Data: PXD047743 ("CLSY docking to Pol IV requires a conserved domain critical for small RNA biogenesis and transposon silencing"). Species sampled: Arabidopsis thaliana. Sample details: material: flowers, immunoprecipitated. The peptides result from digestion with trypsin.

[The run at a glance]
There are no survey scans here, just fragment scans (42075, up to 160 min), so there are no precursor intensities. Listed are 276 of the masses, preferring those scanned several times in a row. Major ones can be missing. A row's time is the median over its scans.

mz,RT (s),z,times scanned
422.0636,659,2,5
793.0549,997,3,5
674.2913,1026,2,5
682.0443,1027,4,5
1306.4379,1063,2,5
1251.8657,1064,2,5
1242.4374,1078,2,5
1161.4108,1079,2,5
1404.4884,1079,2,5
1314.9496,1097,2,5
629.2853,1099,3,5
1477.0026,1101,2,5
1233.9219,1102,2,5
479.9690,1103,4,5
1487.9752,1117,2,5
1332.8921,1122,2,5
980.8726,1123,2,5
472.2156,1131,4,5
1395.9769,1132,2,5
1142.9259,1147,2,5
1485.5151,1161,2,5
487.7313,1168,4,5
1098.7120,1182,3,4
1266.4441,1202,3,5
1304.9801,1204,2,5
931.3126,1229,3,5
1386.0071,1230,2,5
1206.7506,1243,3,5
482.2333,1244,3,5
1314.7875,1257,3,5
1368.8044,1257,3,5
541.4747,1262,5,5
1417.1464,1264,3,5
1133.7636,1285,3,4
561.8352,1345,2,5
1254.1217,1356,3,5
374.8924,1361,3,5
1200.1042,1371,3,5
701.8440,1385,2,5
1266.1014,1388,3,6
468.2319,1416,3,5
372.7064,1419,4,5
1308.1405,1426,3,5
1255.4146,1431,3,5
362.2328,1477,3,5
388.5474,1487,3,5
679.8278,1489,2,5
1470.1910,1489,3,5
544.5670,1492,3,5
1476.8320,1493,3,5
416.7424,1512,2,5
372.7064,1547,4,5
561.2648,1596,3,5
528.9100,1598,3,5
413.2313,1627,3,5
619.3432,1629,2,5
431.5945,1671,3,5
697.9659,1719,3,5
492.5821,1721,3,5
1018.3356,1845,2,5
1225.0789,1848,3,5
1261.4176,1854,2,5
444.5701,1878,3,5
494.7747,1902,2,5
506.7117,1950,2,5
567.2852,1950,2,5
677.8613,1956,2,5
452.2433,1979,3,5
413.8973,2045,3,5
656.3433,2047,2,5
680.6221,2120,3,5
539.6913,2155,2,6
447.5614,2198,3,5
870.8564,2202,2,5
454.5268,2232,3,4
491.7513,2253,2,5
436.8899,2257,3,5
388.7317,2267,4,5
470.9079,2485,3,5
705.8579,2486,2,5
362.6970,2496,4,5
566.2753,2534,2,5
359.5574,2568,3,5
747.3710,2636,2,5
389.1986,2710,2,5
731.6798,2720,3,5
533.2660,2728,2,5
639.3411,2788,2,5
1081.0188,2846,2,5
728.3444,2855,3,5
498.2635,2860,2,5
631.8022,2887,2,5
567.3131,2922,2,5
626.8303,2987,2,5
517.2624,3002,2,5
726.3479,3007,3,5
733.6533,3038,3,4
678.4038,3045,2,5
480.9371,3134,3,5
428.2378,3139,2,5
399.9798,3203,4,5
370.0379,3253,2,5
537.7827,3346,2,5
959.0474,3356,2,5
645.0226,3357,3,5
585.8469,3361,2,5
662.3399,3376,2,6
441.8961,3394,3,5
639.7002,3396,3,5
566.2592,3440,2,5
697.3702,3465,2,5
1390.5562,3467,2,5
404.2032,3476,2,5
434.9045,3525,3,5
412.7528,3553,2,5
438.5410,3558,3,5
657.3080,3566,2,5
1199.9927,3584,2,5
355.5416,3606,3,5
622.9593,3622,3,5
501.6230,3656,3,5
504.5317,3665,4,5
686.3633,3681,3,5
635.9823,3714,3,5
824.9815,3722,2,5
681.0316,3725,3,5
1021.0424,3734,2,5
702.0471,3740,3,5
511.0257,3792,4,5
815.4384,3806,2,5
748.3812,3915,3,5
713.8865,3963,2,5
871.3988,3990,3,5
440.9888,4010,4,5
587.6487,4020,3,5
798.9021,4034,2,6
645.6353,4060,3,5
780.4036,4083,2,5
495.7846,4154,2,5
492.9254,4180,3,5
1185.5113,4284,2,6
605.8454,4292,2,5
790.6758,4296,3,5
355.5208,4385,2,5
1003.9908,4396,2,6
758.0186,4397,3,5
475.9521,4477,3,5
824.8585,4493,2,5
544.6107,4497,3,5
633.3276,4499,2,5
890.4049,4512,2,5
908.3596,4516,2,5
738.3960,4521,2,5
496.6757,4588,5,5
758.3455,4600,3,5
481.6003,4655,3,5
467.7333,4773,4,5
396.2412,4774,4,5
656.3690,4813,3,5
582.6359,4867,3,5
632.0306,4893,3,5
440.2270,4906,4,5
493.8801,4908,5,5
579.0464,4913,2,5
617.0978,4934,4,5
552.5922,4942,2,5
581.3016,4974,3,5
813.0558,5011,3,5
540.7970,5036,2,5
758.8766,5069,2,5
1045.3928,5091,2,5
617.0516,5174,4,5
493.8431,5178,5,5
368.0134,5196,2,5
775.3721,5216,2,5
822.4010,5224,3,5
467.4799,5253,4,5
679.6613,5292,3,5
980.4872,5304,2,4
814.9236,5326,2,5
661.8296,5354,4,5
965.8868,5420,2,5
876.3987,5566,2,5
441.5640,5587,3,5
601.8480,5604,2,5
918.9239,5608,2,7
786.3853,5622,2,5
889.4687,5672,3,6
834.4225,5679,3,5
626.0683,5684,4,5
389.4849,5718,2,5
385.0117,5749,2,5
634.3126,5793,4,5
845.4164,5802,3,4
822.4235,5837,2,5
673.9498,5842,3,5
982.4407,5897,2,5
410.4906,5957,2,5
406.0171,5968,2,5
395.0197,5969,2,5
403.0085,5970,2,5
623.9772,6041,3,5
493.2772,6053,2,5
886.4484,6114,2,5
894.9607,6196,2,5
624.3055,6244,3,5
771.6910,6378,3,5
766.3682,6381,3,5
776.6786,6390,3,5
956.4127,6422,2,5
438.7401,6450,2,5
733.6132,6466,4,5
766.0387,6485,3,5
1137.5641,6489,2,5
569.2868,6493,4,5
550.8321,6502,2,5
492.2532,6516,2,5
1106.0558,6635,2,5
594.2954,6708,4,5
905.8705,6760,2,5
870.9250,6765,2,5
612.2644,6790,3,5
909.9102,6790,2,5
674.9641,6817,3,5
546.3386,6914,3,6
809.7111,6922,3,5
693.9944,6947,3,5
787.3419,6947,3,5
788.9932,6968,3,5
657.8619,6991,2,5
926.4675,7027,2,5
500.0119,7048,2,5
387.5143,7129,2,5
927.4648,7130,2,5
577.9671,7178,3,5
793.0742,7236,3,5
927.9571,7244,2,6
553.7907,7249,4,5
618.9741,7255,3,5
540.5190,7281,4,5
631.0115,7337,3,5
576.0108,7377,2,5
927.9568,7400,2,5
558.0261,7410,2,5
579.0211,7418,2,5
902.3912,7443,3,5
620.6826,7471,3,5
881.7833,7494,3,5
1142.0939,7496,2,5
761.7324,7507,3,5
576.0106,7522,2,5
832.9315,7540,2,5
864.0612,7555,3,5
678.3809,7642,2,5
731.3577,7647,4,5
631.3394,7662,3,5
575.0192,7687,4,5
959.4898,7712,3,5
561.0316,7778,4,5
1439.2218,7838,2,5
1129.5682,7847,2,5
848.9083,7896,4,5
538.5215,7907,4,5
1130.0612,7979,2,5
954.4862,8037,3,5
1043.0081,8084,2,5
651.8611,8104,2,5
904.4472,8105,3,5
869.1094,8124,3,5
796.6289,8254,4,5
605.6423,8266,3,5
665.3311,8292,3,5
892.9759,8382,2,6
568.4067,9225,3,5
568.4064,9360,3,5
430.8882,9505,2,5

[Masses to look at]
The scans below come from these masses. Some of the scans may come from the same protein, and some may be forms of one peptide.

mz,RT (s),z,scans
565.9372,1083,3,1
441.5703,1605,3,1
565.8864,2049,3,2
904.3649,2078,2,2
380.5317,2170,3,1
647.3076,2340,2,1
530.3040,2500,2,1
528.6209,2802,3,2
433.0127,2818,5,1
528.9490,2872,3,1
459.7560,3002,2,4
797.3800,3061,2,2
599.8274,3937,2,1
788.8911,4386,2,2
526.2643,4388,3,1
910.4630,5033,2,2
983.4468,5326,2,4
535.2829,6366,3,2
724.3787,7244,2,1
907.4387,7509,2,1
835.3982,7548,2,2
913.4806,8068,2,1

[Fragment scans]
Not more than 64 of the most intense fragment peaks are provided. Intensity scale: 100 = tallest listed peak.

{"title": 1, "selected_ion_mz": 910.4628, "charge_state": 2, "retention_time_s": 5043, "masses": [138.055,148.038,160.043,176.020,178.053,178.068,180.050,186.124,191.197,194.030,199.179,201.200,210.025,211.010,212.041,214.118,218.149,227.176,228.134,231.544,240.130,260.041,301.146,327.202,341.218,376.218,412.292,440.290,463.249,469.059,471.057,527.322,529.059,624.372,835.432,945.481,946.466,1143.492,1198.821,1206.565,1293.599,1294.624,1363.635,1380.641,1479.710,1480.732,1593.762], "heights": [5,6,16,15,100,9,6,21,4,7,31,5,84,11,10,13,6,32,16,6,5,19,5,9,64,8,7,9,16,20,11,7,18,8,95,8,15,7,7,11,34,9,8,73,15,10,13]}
Marked peaks: 218.149 = y2; 376.218 = y4; 463.249 = y5; 835.432 = y8; 1206.565 = y11; 1293.599 = y12; 1380.641 = y13; 1479.710 = y14; 1593.762 = y15; 227.176 = b2; 341.218 = b3; 440.290 = b4; 527.322 = b5; 945.481 = y9-H2O; 946.466 = y9-NH3; 1363.635 = y13-NH3; 199.179 = a2; 412.292 = a4; 186.124 = int. NV-CO; 214.118 = int. NV; 228.134 = int. LN; 327.202 = int. LNV
Shortlist:
* ILNVSSDQQPFQSSAAK (confidence 0.99)
Source protein: DNA-directed RNA polymerases IV and V subunit 4 (NRPD4, Q6DBA5)

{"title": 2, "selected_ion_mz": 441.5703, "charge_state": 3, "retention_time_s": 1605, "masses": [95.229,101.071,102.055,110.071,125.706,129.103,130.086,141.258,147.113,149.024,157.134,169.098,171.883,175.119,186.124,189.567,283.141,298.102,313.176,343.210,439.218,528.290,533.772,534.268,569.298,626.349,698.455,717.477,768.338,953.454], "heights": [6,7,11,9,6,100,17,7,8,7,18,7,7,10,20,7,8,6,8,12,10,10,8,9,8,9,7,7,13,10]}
Marked peaks: 147.113 = y1; 439.218 = y3; 768.338 = y6; 953.454 = y8; 533.772 = y9(2+); 569.298 = y10(2+); 186.124 = b2; 129.103 = y1-H2O; 130.086 = y1-NH3; 169.098 = b2-NH3; 102.055 = immonium E
Shortlist:
* GKAIGKDVDYEK (confidence 0.99)
Source protein: ATP-dependent zinc metalloprotease FTSH 5, chloroplastic (FTSH5, Q9FH02)

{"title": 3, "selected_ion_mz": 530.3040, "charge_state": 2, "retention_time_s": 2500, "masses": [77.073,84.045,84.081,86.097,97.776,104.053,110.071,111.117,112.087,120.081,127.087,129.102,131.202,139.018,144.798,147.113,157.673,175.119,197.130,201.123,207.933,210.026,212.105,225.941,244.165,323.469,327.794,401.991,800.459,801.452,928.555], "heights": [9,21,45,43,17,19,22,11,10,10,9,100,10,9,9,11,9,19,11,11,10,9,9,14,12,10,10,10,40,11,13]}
Marked peaks: -
Shortlist: no reliable match

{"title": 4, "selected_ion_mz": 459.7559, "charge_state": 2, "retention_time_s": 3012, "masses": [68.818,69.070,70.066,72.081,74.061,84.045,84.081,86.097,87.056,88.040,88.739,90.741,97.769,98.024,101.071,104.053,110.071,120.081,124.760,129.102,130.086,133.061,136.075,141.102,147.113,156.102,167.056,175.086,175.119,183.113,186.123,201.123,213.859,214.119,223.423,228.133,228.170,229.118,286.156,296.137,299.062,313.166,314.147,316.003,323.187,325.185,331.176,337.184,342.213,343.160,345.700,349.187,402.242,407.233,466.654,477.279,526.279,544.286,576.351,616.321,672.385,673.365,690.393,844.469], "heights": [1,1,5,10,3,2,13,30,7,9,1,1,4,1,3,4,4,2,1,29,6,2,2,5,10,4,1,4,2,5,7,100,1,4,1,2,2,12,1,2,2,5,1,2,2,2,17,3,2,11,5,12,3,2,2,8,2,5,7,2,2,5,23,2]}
Marked peaks: -
Shortlist: unknown

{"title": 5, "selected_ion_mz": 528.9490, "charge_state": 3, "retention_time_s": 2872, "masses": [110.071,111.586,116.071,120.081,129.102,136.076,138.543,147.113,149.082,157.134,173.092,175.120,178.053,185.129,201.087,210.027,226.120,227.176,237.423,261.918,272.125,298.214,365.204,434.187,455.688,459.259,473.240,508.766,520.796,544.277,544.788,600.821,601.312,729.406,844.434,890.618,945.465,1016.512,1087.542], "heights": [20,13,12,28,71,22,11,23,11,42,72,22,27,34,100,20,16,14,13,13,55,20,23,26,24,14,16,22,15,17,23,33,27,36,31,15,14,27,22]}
Marked peaks: 147.113 = y1; 459.259 = y4; 729.406 = y6; 365.204 = y6(2+); 844.434 = y7; 945.465 = y8; 473.240 = y8(2+); 1016.512 = y9; 508.766 = y9(2+); 1087.542 = y10; 544.277 = y10(2+); 600.821 = y11(2+); 201.087 = b2; 272.125 = b3; 129.102 = y1-H2O; 173.092 = a2; 157.134 = int. AI-CO; 185.129 = int. AI; 227.176 = int. IL; 298.214 = int. AIL
Shortlist:
* AEAILAATN(deam)NRPTNK (confidence 0.98)
Source protein: Hyperosmolality-gated Ca2+ permeable channel 3.1 (OSCA3.1, Q9C8G5)

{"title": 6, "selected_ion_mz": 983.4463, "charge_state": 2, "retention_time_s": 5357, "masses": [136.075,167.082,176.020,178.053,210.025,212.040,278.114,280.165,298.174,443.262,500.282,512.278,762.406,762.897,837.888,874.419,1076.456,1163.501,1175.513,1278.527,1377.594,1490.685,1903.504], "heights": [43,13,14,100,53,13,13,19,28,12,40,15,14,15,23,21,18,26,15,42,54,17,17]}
Marked peaks: 443.262 = y4; 500.282 = y5; 874.419 = y8; 1076.456 = y10; 1163.501 = y11; 1278.527 = y12; 1377.594 = y13; 1490.685 = y14; 837.888 = y16(2+); 280.165 = int. PSI-H2O; 298.174 = int. PSI; 136.075 = immonium Y
Shortlist:
* GAYPSIVDSSDC(cam)VDGPQAK (confidence 0.99)
Source protein: COBRA-like protein 7 (COBL7, Q8GZ17)

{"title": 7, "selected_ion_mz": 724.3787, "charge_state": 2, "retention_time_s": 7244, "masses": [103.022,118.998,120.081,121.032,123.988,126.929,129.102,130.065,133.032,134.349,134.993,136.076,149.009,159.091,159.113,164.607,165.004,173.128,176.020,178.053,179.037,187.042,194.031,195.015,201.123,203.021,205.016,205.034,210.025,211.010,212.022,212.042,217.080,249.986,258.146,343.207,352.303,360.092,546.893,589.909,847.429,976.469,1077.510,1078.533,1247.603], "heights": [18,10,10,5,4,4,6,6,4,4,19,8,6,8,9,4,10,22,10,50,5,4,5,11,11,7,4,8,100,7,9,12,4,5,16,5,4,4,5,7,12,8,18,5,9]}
Marked peaks: 343.207 = y3; 847.429 = y7; 976.469 = y8; 1077.510 = y9; 1247.603 = y11; 201.123 = b2; 258.146 = b3; 173.128 = a2; 120.081 = immonium F
Shortlist:
* SLGLTEFDIEPAR (confidence 0.99)
Source protein: 3-ketoacyl-CoA synthase 19 (KCS19, Q9LZ72)

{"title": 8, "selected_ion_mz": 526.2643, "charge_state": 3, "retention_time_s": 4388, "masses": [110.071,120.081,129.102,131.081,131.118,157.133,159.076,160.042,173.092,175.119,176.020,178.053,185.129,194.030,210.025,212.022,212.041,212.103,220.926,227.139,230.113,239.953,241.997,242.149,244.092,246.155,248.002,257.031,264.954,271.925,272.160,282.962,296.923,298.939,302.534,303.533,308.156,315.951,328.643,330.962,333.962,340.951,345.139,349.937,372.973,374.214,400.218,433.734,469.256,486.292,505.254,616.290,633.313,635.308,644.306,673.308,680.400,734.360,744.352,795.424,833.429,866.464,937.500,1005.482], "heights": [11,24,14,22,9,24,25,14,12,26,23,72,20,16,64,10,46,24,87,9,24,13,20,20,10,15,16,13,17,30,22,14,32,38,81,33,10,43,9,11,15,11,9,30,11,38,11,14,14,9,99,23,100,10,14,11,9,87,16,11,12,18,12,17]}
Marked peaks: 175.119 = y1; 246.155 = y2; 374.214 = y3; 505.254 = y4; 633.313 = y5; 734.360 = y6; 833.429 = y7; 1005.482 = y9; 159.076 = b2; 272.160 = b3; 400.218 = b4; 744.352 = b8; 616.290 = y5-NH3; 644.306 = y12-H2O(2+); 131.081 = a2; 212.103 = int. TAG-H2O; 230.113 = int. TAG; 244.092 = int. AGD; 345.139 = int. TAGD
Shortlist:
* SAIQTAGDVTQMQAR (confidence 0.99)
Source protein: COBRA-like protein 7 (COBL7, Q8GZ17)

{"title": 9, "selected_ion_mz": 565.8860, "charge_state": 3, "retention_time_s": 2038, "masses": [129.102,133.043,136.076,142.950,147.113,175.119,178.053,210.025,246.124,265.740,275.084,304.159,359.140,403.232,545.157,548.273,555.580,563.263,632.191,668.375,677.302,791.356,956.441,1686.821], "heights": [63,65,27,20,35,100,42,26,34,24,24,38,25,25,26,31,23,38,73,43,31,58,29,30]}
Marked peaks: 175.119 = y1; 304.159 = y2; 403.232 = y3; 563.263 = y4; 677.302 = y5; 791.356 = y6; 545.157 = b4; 632.191 = b5; 133.043 = a1
Shortlist:
* C(cam)SHC(cam)SIC(cam)NNC(cam)VER (confidence 0.99)
Source protein: Probable protein S-acyltransferase 7 (PAT07, Q0WQK2) (or a close relative)

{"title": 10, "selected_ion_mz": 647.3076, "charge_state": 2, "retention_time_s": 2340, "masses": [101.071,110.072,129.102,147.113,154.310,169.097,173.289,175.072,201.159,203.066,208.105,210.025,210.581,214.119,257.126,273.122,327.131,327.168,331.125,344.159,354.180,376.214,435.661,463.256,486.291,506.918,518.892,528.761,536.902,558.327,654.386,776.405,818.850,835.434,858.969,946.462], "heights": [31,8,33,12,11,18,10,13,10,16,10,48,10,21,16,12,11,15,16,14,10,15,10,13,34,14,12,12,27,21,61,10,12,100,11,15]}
Compared with scan 1, this peptide measures about 526.31 Da lighter. Recurring here: scan 1's y4, y5 and y8.
Marked peaks: 147.113 = y1; 376.214 = y4; 463.256 = y5; 835.434 = y8; 203.066 = b2; 331.125 = b3; 129.102 = y1-H2O; 946.462 = y9-NH3; 175.072 = a2; 354.180 = int. QQP; 101.071 = immonium Q
Shortlist:
* SDQQPFQSSAAK (confidence 0.99)
Source protein: DNA-directed RNA polymerases IV and V subunit 4 (NRPD4, Q6DBA5)

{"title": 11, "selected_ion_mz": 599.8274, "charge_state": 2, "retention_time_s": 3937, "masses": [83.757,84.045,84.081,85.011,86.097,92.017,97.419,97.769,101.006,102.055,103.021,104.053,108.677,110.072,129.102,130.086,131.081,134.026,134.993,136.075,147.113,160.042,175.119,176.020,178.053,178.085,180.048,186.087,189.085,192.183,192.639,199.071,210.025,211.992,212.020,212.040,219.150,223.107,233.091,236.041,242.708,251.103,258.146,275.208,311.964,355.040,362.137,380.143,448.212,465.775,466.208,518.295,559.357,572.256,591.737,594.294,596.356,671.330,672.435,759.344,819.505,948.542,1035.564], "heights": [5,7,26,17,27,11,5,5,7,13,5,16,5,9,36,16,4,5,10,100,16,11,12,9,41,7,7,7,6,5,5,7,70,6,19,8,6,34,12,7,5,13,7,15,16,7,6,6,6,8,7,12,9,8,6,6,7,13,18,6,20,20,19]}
Marked peaks: 147.113 = y1; 275.208 = y2; 559.357 = y5; 672.435 = y6; 819.505 = y7; 948.542 = y8; 1035.564 = y9; 518.295 = y9(2+); 251.103 = b2; 380.143 = b3; 129.102 = y1-H2O; 130.086 = y1-NH3; 465.775 = y8-H2O(2+); 233.091 = b2-H2O; 362.137 = b3-H2O; 223.107 = a2; 186.087 = int. NA; 84.045 = immonium E-H2O; 84.081 = immonium K-NH3; 86.097 = immonium L/I; 102.055 = immonium E; 136.075 = immonium Y
Shortlist:
* YSEFLNAVKK (confidence 0.99)
Source protein: ATP-dependent zinc metalloprotease FTSH 5, chloroplastic (FTSH5, Q9FH02) (or a close relative)

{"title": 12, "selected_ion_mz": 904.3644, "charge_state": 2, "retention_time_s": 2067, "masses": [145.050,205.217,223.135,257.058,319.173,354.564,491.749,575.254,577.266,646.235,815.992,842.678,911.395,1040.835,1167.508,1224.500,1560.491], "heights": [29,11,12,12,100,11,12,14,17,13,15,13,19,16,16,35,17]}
Marked peaks: -
Shortlist: not identified

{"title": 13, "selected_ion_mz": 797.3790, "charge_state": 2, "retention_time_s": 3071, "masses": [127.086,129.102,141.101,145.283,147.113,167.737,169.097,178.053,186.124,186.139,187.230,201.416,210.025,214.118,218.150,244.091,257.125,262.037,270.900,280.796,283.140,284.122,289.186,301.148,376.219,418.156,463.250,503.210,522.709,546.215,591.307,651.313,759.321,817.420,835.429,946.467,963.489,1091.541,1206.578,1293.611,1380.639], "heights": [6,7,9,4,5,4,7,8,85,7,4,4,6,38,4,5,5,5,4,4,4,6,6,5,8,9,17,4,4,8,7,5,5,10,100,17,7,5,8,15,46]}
Compared with scan 1, this peptide measures about 226.17 Da lighter. Recurring here: scan 1's y2, y4, y5, y8, y11, y12 and y13. Shifted by that mass: scan 1's b4 to 214.118 (b2 here), b5 to 301.148 (b3 here).
Marked peaks: 147.113 = y1; 218.150 = y2; 289.186 = y3; 376.219 = y4; 463.250 = y5; 591.307 = y6; 835.429 = y8; 963.489 = y9; 1091.541 = y10; 1206.578 = y11; 1293.611 = y12; 1380.639 = y13; 214.118 = b2; 301.148 = b3; 503.210 = b5; 759.321 = b7; 129.102 = y1-H2O; 817.420 = y8-H2O; 946.467 = y9-NH3; 283.140 = b3-H2O; 284.122 = b3-NH3; 186.124 = a2; 244.091 = int. DQ; 257.125 = int. QQ; 418.156 = int. SSDQ
Shortlist:
* NVSSDQQPFQSSAAK (confidence 0.99)
Source protein: DNA-directed RNA polymerases IV and V subunit 4 (NRPD4, Q6DBA5)

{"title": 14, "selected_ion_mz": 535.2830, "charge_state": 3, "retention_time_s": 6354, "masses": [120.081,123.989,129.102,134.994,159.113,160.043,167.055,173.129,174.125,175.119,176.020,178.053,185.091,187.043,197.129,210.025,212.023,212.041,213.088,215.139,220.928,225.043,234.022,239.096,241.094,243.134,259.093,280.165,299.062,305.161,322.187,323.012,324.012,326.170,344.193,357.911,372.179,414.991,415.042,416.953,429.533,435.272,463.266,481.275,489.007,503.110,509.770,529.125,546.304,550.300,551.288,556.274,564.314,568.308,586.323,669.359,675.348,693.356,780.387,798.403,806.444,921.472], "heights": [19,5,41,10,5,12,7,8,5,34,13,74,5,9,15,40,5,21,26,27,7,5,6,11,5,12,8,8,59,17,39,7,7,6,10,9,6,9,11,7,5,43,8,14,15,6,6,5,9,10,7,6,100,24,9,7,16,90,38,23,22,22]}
Marked peaks: 175.119 = y1; 322.187 = y2; 435.272 = y3; 564.314 = y4; 693.356 = y5; 806.444 = y6; 921.472 = y7; 509.770 = y8(2+); 243.134 = b2; 586.323 = b5; 798.403 = b7; 305.161 = y2-NH3; 546.304 = y4-H2O; 675.348 = y5-H2O; 481.275 = b4-H2O; 568.308 = b5-H2O; 780.387 = b7-H2O; 215.139 = a2; 185.091 = int. SP; 213.088 = int. PD; 259.093 = int. EE; 326.170 = int. PDL; 344.193 = int. KQS; 372.179 = int. LEE; 120.081 = immonium F
Shortlist:
* ELKQSPDLEEIFR (confidence 0.99)
Source protein: Hyperosmolality-gated Ca2+ permeable channel 3.1 (OSCA3.1, Q9C8G5)

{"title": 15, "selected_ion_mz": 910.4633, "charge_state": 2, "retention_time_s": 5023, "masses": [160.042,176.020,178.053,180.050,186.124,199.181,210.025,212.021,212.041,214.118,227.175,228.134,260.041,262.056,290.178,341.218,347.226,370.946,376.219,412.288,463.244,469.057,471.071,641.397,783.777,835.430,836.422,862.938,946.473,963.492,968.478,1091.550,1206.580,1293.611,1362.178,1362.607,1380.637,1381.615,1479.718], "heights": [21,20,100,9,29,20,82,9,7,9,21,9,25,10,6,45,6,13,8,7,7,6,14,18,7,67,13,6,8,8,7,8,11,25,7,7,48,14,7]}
Same precursor as scan 1 and at about the same time. Recurring here: that scan's b2, b3, y4, y8, y11, y12, y13 and y14.
Marked peaks: 376.219 = y4; 835.430 = y8; 963.492 = y9; 1091.550 = y10; 1206.580 = y11; 1293.611 = y12; 1380.637 = y13; 1479.718 = y14; 227.175 = b2; 341.218 = b3; 946.473 = y9-NH3; 968.478 = b9-NH3; 199.181 = a2
Shortlist:
* ILNVSSDQQPFQSSAAK (confidence 0.99)
Source protein: DNA-directed RNA polymerases IV and V subunit 4 (NRPD4, Q6DBA5)

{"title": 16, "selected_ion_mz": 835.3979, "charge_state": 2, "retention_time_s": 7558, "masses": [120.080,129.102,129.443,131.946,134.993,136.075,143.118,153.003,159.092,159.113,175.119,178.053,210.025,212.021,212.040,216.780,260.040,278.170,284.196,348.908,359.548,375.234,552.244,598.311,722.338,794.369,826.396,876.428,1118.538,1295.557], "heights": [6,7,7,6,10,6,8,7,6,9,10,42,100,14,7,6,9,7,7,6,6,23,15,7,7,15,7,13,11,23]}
Marked peaks: 175.119 = y1; 375.234 = y3; 876.428 = y8; 1118.538 = y10; 284.196 = b3; 552.244 = b5; 794.369 = b7; 1295.557 = b12; 143.118 = a2; 826.396 = p-H2O(2+)
Shortlist:
* AVLMDLEPGTMDSLR and a sodium ion in place of a proton (+21.982 Da), position not fixed by the fragments (confidence 0.40)
Source protein: Tubulin beta-3 chain (TUBB3, Q9ASR0) (or a close relative), if the peptide is right

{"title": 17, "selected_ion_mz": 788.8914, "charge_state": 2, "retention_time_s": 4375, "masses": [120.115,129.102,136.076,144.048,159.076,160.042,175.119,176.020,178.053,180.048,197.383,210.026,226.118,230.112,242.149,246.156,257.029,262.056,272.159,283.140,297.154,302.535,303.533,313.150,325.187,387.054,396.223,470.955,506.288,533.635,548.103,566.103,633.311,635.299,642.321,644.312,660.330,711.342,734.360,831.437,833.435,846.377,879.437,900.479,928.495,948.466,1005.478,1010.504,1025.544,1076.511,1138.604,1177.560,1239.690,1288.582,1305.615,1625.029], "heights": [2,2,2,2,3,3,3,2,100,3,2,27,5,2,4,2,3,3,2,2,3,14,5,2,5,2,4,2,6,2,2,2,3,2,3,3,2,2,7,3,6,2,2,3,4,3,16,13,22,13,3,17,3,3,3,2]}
The same neutral mass as scan 8, in a different charge state and at about the same time. Recurring here: scan 8's b2, b3, y1, y2, y5, y6, y7 and y9.
Marked peaks: 175.119 = y1; 246.156 = y2; 633.311 = y5; 734.360 = y6; 833.435 = y7; 948.466 = y8; 1005.478 = y9; 1076.511 = y10; 1177.560 = y11; 1305.615 = y12; 159.076 = b2; 272.159 = b3; 1288.582 = y12-NH3; 644.312 = y12-H2O(2+); 230.112 = int. TAG
Shortlist:
* SAIQTAGDVTQMQAR (confidence 0.99)
Source protein: COBRA-like protein 7 (COBL7, Q8GZ17)

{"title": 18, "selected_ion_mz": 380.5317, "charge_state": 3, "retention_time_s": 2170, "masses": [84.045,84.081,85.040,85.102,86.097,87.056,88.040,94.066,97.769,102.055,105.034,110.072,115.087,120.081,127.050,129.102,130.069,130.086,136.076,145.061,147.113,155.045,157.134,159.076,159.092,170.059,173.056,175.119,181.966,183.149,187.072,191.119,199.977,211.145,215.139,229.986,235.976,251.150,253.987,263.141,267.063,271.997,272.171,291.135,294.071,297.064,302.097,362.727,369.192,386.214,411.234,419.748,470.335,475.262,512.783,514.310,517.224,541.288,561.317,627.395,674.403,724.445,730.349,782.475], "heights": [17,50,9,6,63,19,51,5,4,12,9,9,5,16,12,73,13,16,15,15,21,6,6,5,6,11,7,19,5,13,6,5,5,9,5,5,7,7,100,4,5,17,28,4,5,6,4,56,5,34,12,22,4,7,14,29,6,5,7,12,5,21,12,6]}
Marked peaks: 175.119 = y1; 272.171 = y2; 386.214 = y3; 514.310 = y4; 627.395 = y5; 724.445 = y6; 362.727 = y6(2+); 419.748 = y7(2+); 512.783 = y9(2+); 173.056 = b2; 302.097 = b3; 369.192 = y3-NH3; 411.234 = y7-NH3(2+); 475.262 = y8-H2O(2+); 155.045 = b2-H2O; 88.040 = a1; 145.061 = a2; 159.076 = int. GE-CO; 183.149 = int. PL-CO; 187.072 = int. GE; 211.145 = int. PL; 84.045 = immonium E-H2O; 84.081 = immonium K-NH3; 86.097 = immonium L/I; 87.056 = immonium N; 102.055 = immonium E
Shortlist:
* DGENPLKNPR (confidence 0.99)
Source protein: COBRA-like protein 7 (COBL7, Q8GZ17)

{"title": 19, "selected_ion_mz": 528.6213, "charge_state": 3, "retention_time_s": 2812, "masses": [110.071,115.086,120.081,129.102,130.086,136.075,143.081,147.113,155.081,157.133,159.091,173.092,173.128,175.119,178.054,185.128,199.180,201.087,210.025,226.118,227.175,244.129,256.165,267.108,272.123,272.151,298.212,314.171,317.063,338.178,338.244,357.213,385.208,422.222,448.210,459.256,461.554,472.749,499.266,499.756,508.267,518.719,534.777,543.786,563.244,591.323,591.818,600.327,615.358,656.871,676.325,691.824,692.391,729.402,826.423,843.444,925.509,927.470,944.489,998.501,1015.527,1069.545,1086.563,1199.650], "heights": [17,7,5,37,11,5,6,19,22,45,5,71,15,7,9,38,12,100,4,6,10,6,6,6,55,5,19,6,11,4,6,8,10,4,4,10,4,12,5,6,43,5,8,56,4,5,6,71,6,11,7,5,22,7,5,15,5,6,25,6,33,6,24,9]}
Relative to scan 5, this peptide measures about 0.98 Da lighter. The peaks in common include that scan's b2, b3, y1, y4 and y6. Moved by the same mass, divided by the ion's charge: scan 5's y7 to 843.444, y8 to 944.489, y8(2+) to 472.749, y9 to 1015.527, y9(2+) to 508.267.
Marked peaks: 147.113 = y1; 459.256 = y4; 615.358 = y5; 729.402 = y6; 843.444 = y7; 422.222 = y7(2+); 944.489 = y8; 472.749 = y8(2+); 1015.527 = y9; 508.267 = y9(2+); 1086.563 = y10; 543.786 = y10(2+); 1199.650 = y11; 600.327 = y11(2+); 656.871 = y12(2+); 692.391 = y13(2+); 201.087 = b2; 272.123 = b3; 385.208 = b4; 129.102 = y1-H2O; 130.086 = y1-NH3; 826.423 = y7-NH3; 927.470 = y8-NH3; 998.501 = y9-NH3; 499.266 = y9-H2O(2+); 499.756 = y9-NH3(2+); 1069.545 = y10-NH3; 534.777 = y10-H2O(2+); 591.323 = y11-H2O(2+); 591.818 = y11-NH3(2+); 173.092 = a2; 244.129 = a3; 357.213 = a4; 115.086 = int. AA-CO; 143.081 = int. AA; 157.133 = int. AI-CO; 185.128 = int. AI; 199.180 = int. IL-CO; 227.175 = int. IL; 256.165 = int. LAA; 298.212 = int. AIL; 314.171 = int. EAI
Shortlist:
* AEAILAATNNRPTNK (confidence 0.99)
Source protein: Hyperosmolality-gated Ca2+ permeable channel 3.1 (OSCA3.1, Q9C8G5)

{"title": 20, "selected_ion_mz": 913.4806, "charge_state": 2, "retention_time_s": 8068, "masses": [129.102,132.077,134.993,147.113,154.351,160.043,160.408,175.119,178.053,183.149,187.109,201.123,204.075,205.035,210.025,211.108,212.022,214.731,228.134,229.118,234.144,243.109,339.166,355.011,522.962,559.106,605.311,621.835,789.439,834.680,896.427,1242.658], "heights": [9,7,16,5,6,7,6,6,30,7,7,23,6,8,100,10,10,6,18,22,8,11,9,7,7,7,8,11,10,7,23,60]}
Marked peaks: 147.113 = y1; 234.144 = y2; 605.311 = y5; 789.439 = y7; 1242.658 = y11; 621.835 = y11(2+); 229.118 = b2; 129.102 = y1-H2O; 211.108 = b2-H2O; 201.123 = a2
Shortlist:
* EVINQPLQDALEELSK (confidence 0.90)
Source protein: DNA-directed RNA polymerases IV and V subunit 4 (NRPD4, Q6DBA5)

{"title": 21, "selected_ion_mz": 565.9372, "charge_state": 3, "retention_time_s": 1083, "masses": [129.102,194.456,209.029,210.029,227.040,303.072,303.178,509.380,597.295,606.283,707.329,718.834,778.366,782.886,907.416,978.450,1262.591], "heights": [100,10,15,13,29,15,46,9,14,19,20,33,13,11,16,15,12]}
Marked peaks: 303.178 = y2; 606.283 = y5; 707.329 = y6; 778.366 = y7; 907.416 = y8; 978.450 = y9; 597.295 = y11(2+); 718.834 = y14(2+); 782.886 = y15(2+)
Shortlist:
* MKGGESKAEATSTDQR (confidence 0.99)
Source protein: High mobility group B protein 4 (HMGB4, Q42344)

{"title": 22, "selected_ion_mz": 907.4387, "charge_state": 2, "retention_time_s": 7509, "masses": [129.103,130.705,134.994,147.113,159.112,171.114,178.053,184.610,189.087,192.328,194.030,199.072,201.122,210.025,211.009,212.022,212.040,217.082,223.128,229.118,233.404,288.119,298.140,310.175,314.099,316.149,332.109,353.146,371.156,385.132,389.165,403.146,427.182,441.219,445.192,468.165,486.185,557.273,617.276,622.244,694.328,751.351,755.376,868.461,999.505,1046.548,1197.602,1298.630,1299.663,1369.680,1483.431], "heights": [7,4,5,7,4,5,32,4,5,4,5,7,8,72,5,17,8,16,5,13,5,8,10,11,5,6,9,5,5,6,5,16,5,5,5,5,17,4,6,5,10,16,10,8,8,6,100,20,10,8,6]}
Marked peaks: 147.113 = y1; 310.175 = y2; 441.219 = y3; 755.376 = y6; 868.461 = y7; 999.505 = y8; 1197.602 = y10; 1298.630 = y11; 1369.680 = y12; 229.118 = b2; 316.149 = b3; 445.192 = b4; 617.276 = b6; 129.103 = y1-H2O; 298.140 = b3-H2O; 427.182 = b4-H2O; 201.122 = a2; 288.119 = int. SEA; 314.099 = int. DSE-H2O; 332.109 = int. DSE; 389.165 = int. SEAT; 403.146 = int. DSEA; 557.273 = int. PTMLN
Shortlist:
* IDSEATPTMLNSLMYK (confidence 0.99)
Source protein: Dolichyl-diphosphooligosaccharide--protein glycosyltransferase subunit STT3A (STT3A, Q93ZY3)

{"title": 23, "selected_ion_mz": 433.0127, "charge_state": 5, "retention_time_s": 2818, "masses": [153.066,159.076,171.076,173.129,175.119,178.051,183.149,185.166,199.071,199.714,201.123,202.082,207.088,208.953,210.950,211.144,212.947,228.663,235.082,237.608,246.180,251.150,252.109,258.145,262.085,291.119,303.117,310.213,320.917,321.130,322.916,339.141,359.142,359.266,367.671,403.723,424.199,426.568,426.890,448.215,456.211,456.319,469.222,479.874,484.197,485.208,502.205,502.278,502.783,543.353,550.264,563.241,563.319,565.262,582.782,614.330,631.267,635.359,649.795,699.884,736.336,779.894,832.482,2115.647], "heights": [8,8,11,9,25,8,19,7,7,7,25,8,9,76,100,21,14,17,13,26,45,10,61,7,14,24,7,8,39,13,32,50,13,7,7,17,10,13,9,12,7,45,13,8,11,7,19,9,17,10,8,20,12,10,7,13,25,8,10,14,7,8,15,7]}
Marked peaks: 246.180 = y2; 359.266 = y3; 456.319 = y4; 228.663 = y4(2+); 543.353 = y5; 832.482 = y8; 635.359 = y12(2+); 699.884 = y13(2+); 779.894 = y14(2+); 252.109 = b2; 339.141 = b3; 502.205 = b4; 235.082 = b2-NH3; 321.130 = b3-H2O; 484.197 = b4-H2O; 310.213 = int. PIV
Shortlist:
* HNSYTC(cam)EATHKTSTSPIVK (confidence 0.99)

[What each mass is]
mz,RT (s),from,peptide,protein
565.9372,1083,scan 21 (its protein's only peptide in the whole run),MKGGESKAEATSTDQR,HMGB4 (rests on one peptide)
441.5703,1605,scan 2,GKAIGKDVDYEK,FTSH5
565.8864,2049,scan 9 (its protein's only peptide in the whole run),C(cam)SHC(cam)SIC(cam)NNC(cam)VER,PAT07 (or a close relative) (rests on one peptide)
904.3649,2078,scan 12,unknown,-
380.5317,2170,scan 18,DGENPLKNPR,COBL7
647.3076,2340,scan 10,SDQQPFQSSAAK,NRPD4
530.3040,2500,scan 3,unknown,-
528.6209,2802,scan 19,AEAILAATNNRPTNK,OSCA3.1
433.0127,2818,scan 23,HNSYTC(cam)EATHKTSTSPIVK,-
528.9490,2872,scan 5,AEAILAATN(deam)NRPTNK,OSCA3.1
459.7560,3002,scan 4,unknown,-
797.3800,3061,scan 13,NVSSDQQPFQSSAAK,NRPD4
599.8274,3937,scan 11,YSEFLNAVKK,FTSH5 (or a close relative)
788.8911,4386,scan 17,SAIQTAGDVTQMQAR,COBL7
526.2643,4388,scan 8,SAIQTAGDVTQMQAR,COBL7
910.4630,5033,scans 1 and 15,ILNVSSDQQPFQSSAAK,NRPD4
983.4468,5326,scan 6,GAYPSIVDSSDC(cam)VDGPQAK,COBL7
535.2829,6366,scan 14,ELKQSPDLEEIFR,OSCA3.1
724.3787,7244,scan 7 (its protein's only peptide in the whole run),SLGLTEFDIEPAR,KCS19 (rests on one peptide)
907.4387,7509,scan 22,IDSEATPTMLNSLMYK,STT3A
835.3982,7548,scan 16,"AVLMDLEPGTMDSLR plus a sodium ion in place of a proton (+21.982 Da), site not determined (only a guess)","TUBB3 (or a close relative), if the peptide is right"
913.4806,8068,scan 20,EVINQPLQDALEELSK,NRPD4

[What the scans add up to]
- Scans 1, 10, 13, 15 and 20: 4 peptides of DNA-directed RNA polymerases IV and V subunit 4 (NRPD4, Q6DBA5). These scans cover residues 46-62 and 185-200 of its 205 residues.
- Scans 2 and 11: 2 peptides of ATP-dependent zinc metalloprotease FTSH 5, chloroplastic (FTSH5, Q9FH02). These scans cover residues 126-135 and 435-446 of its 704 residues. 1 of the peptides could also come from a close relative.
- Scans 5, 14 and 19: 2 peptides of Hyperosmolality-gated Ca2+ permeable channel 3.1 (OSCA3.1, Q9C8G5). These scans cover residues 253-267 and 679-691 of its 724 residues.
- Scans 6, 8, 17 and 18: 3 peptides of COBRA-like protein 7 (COBL7, Q8GZ17). These scans cover residues 136-150, 268-286 and 580-589 of its 661 residues.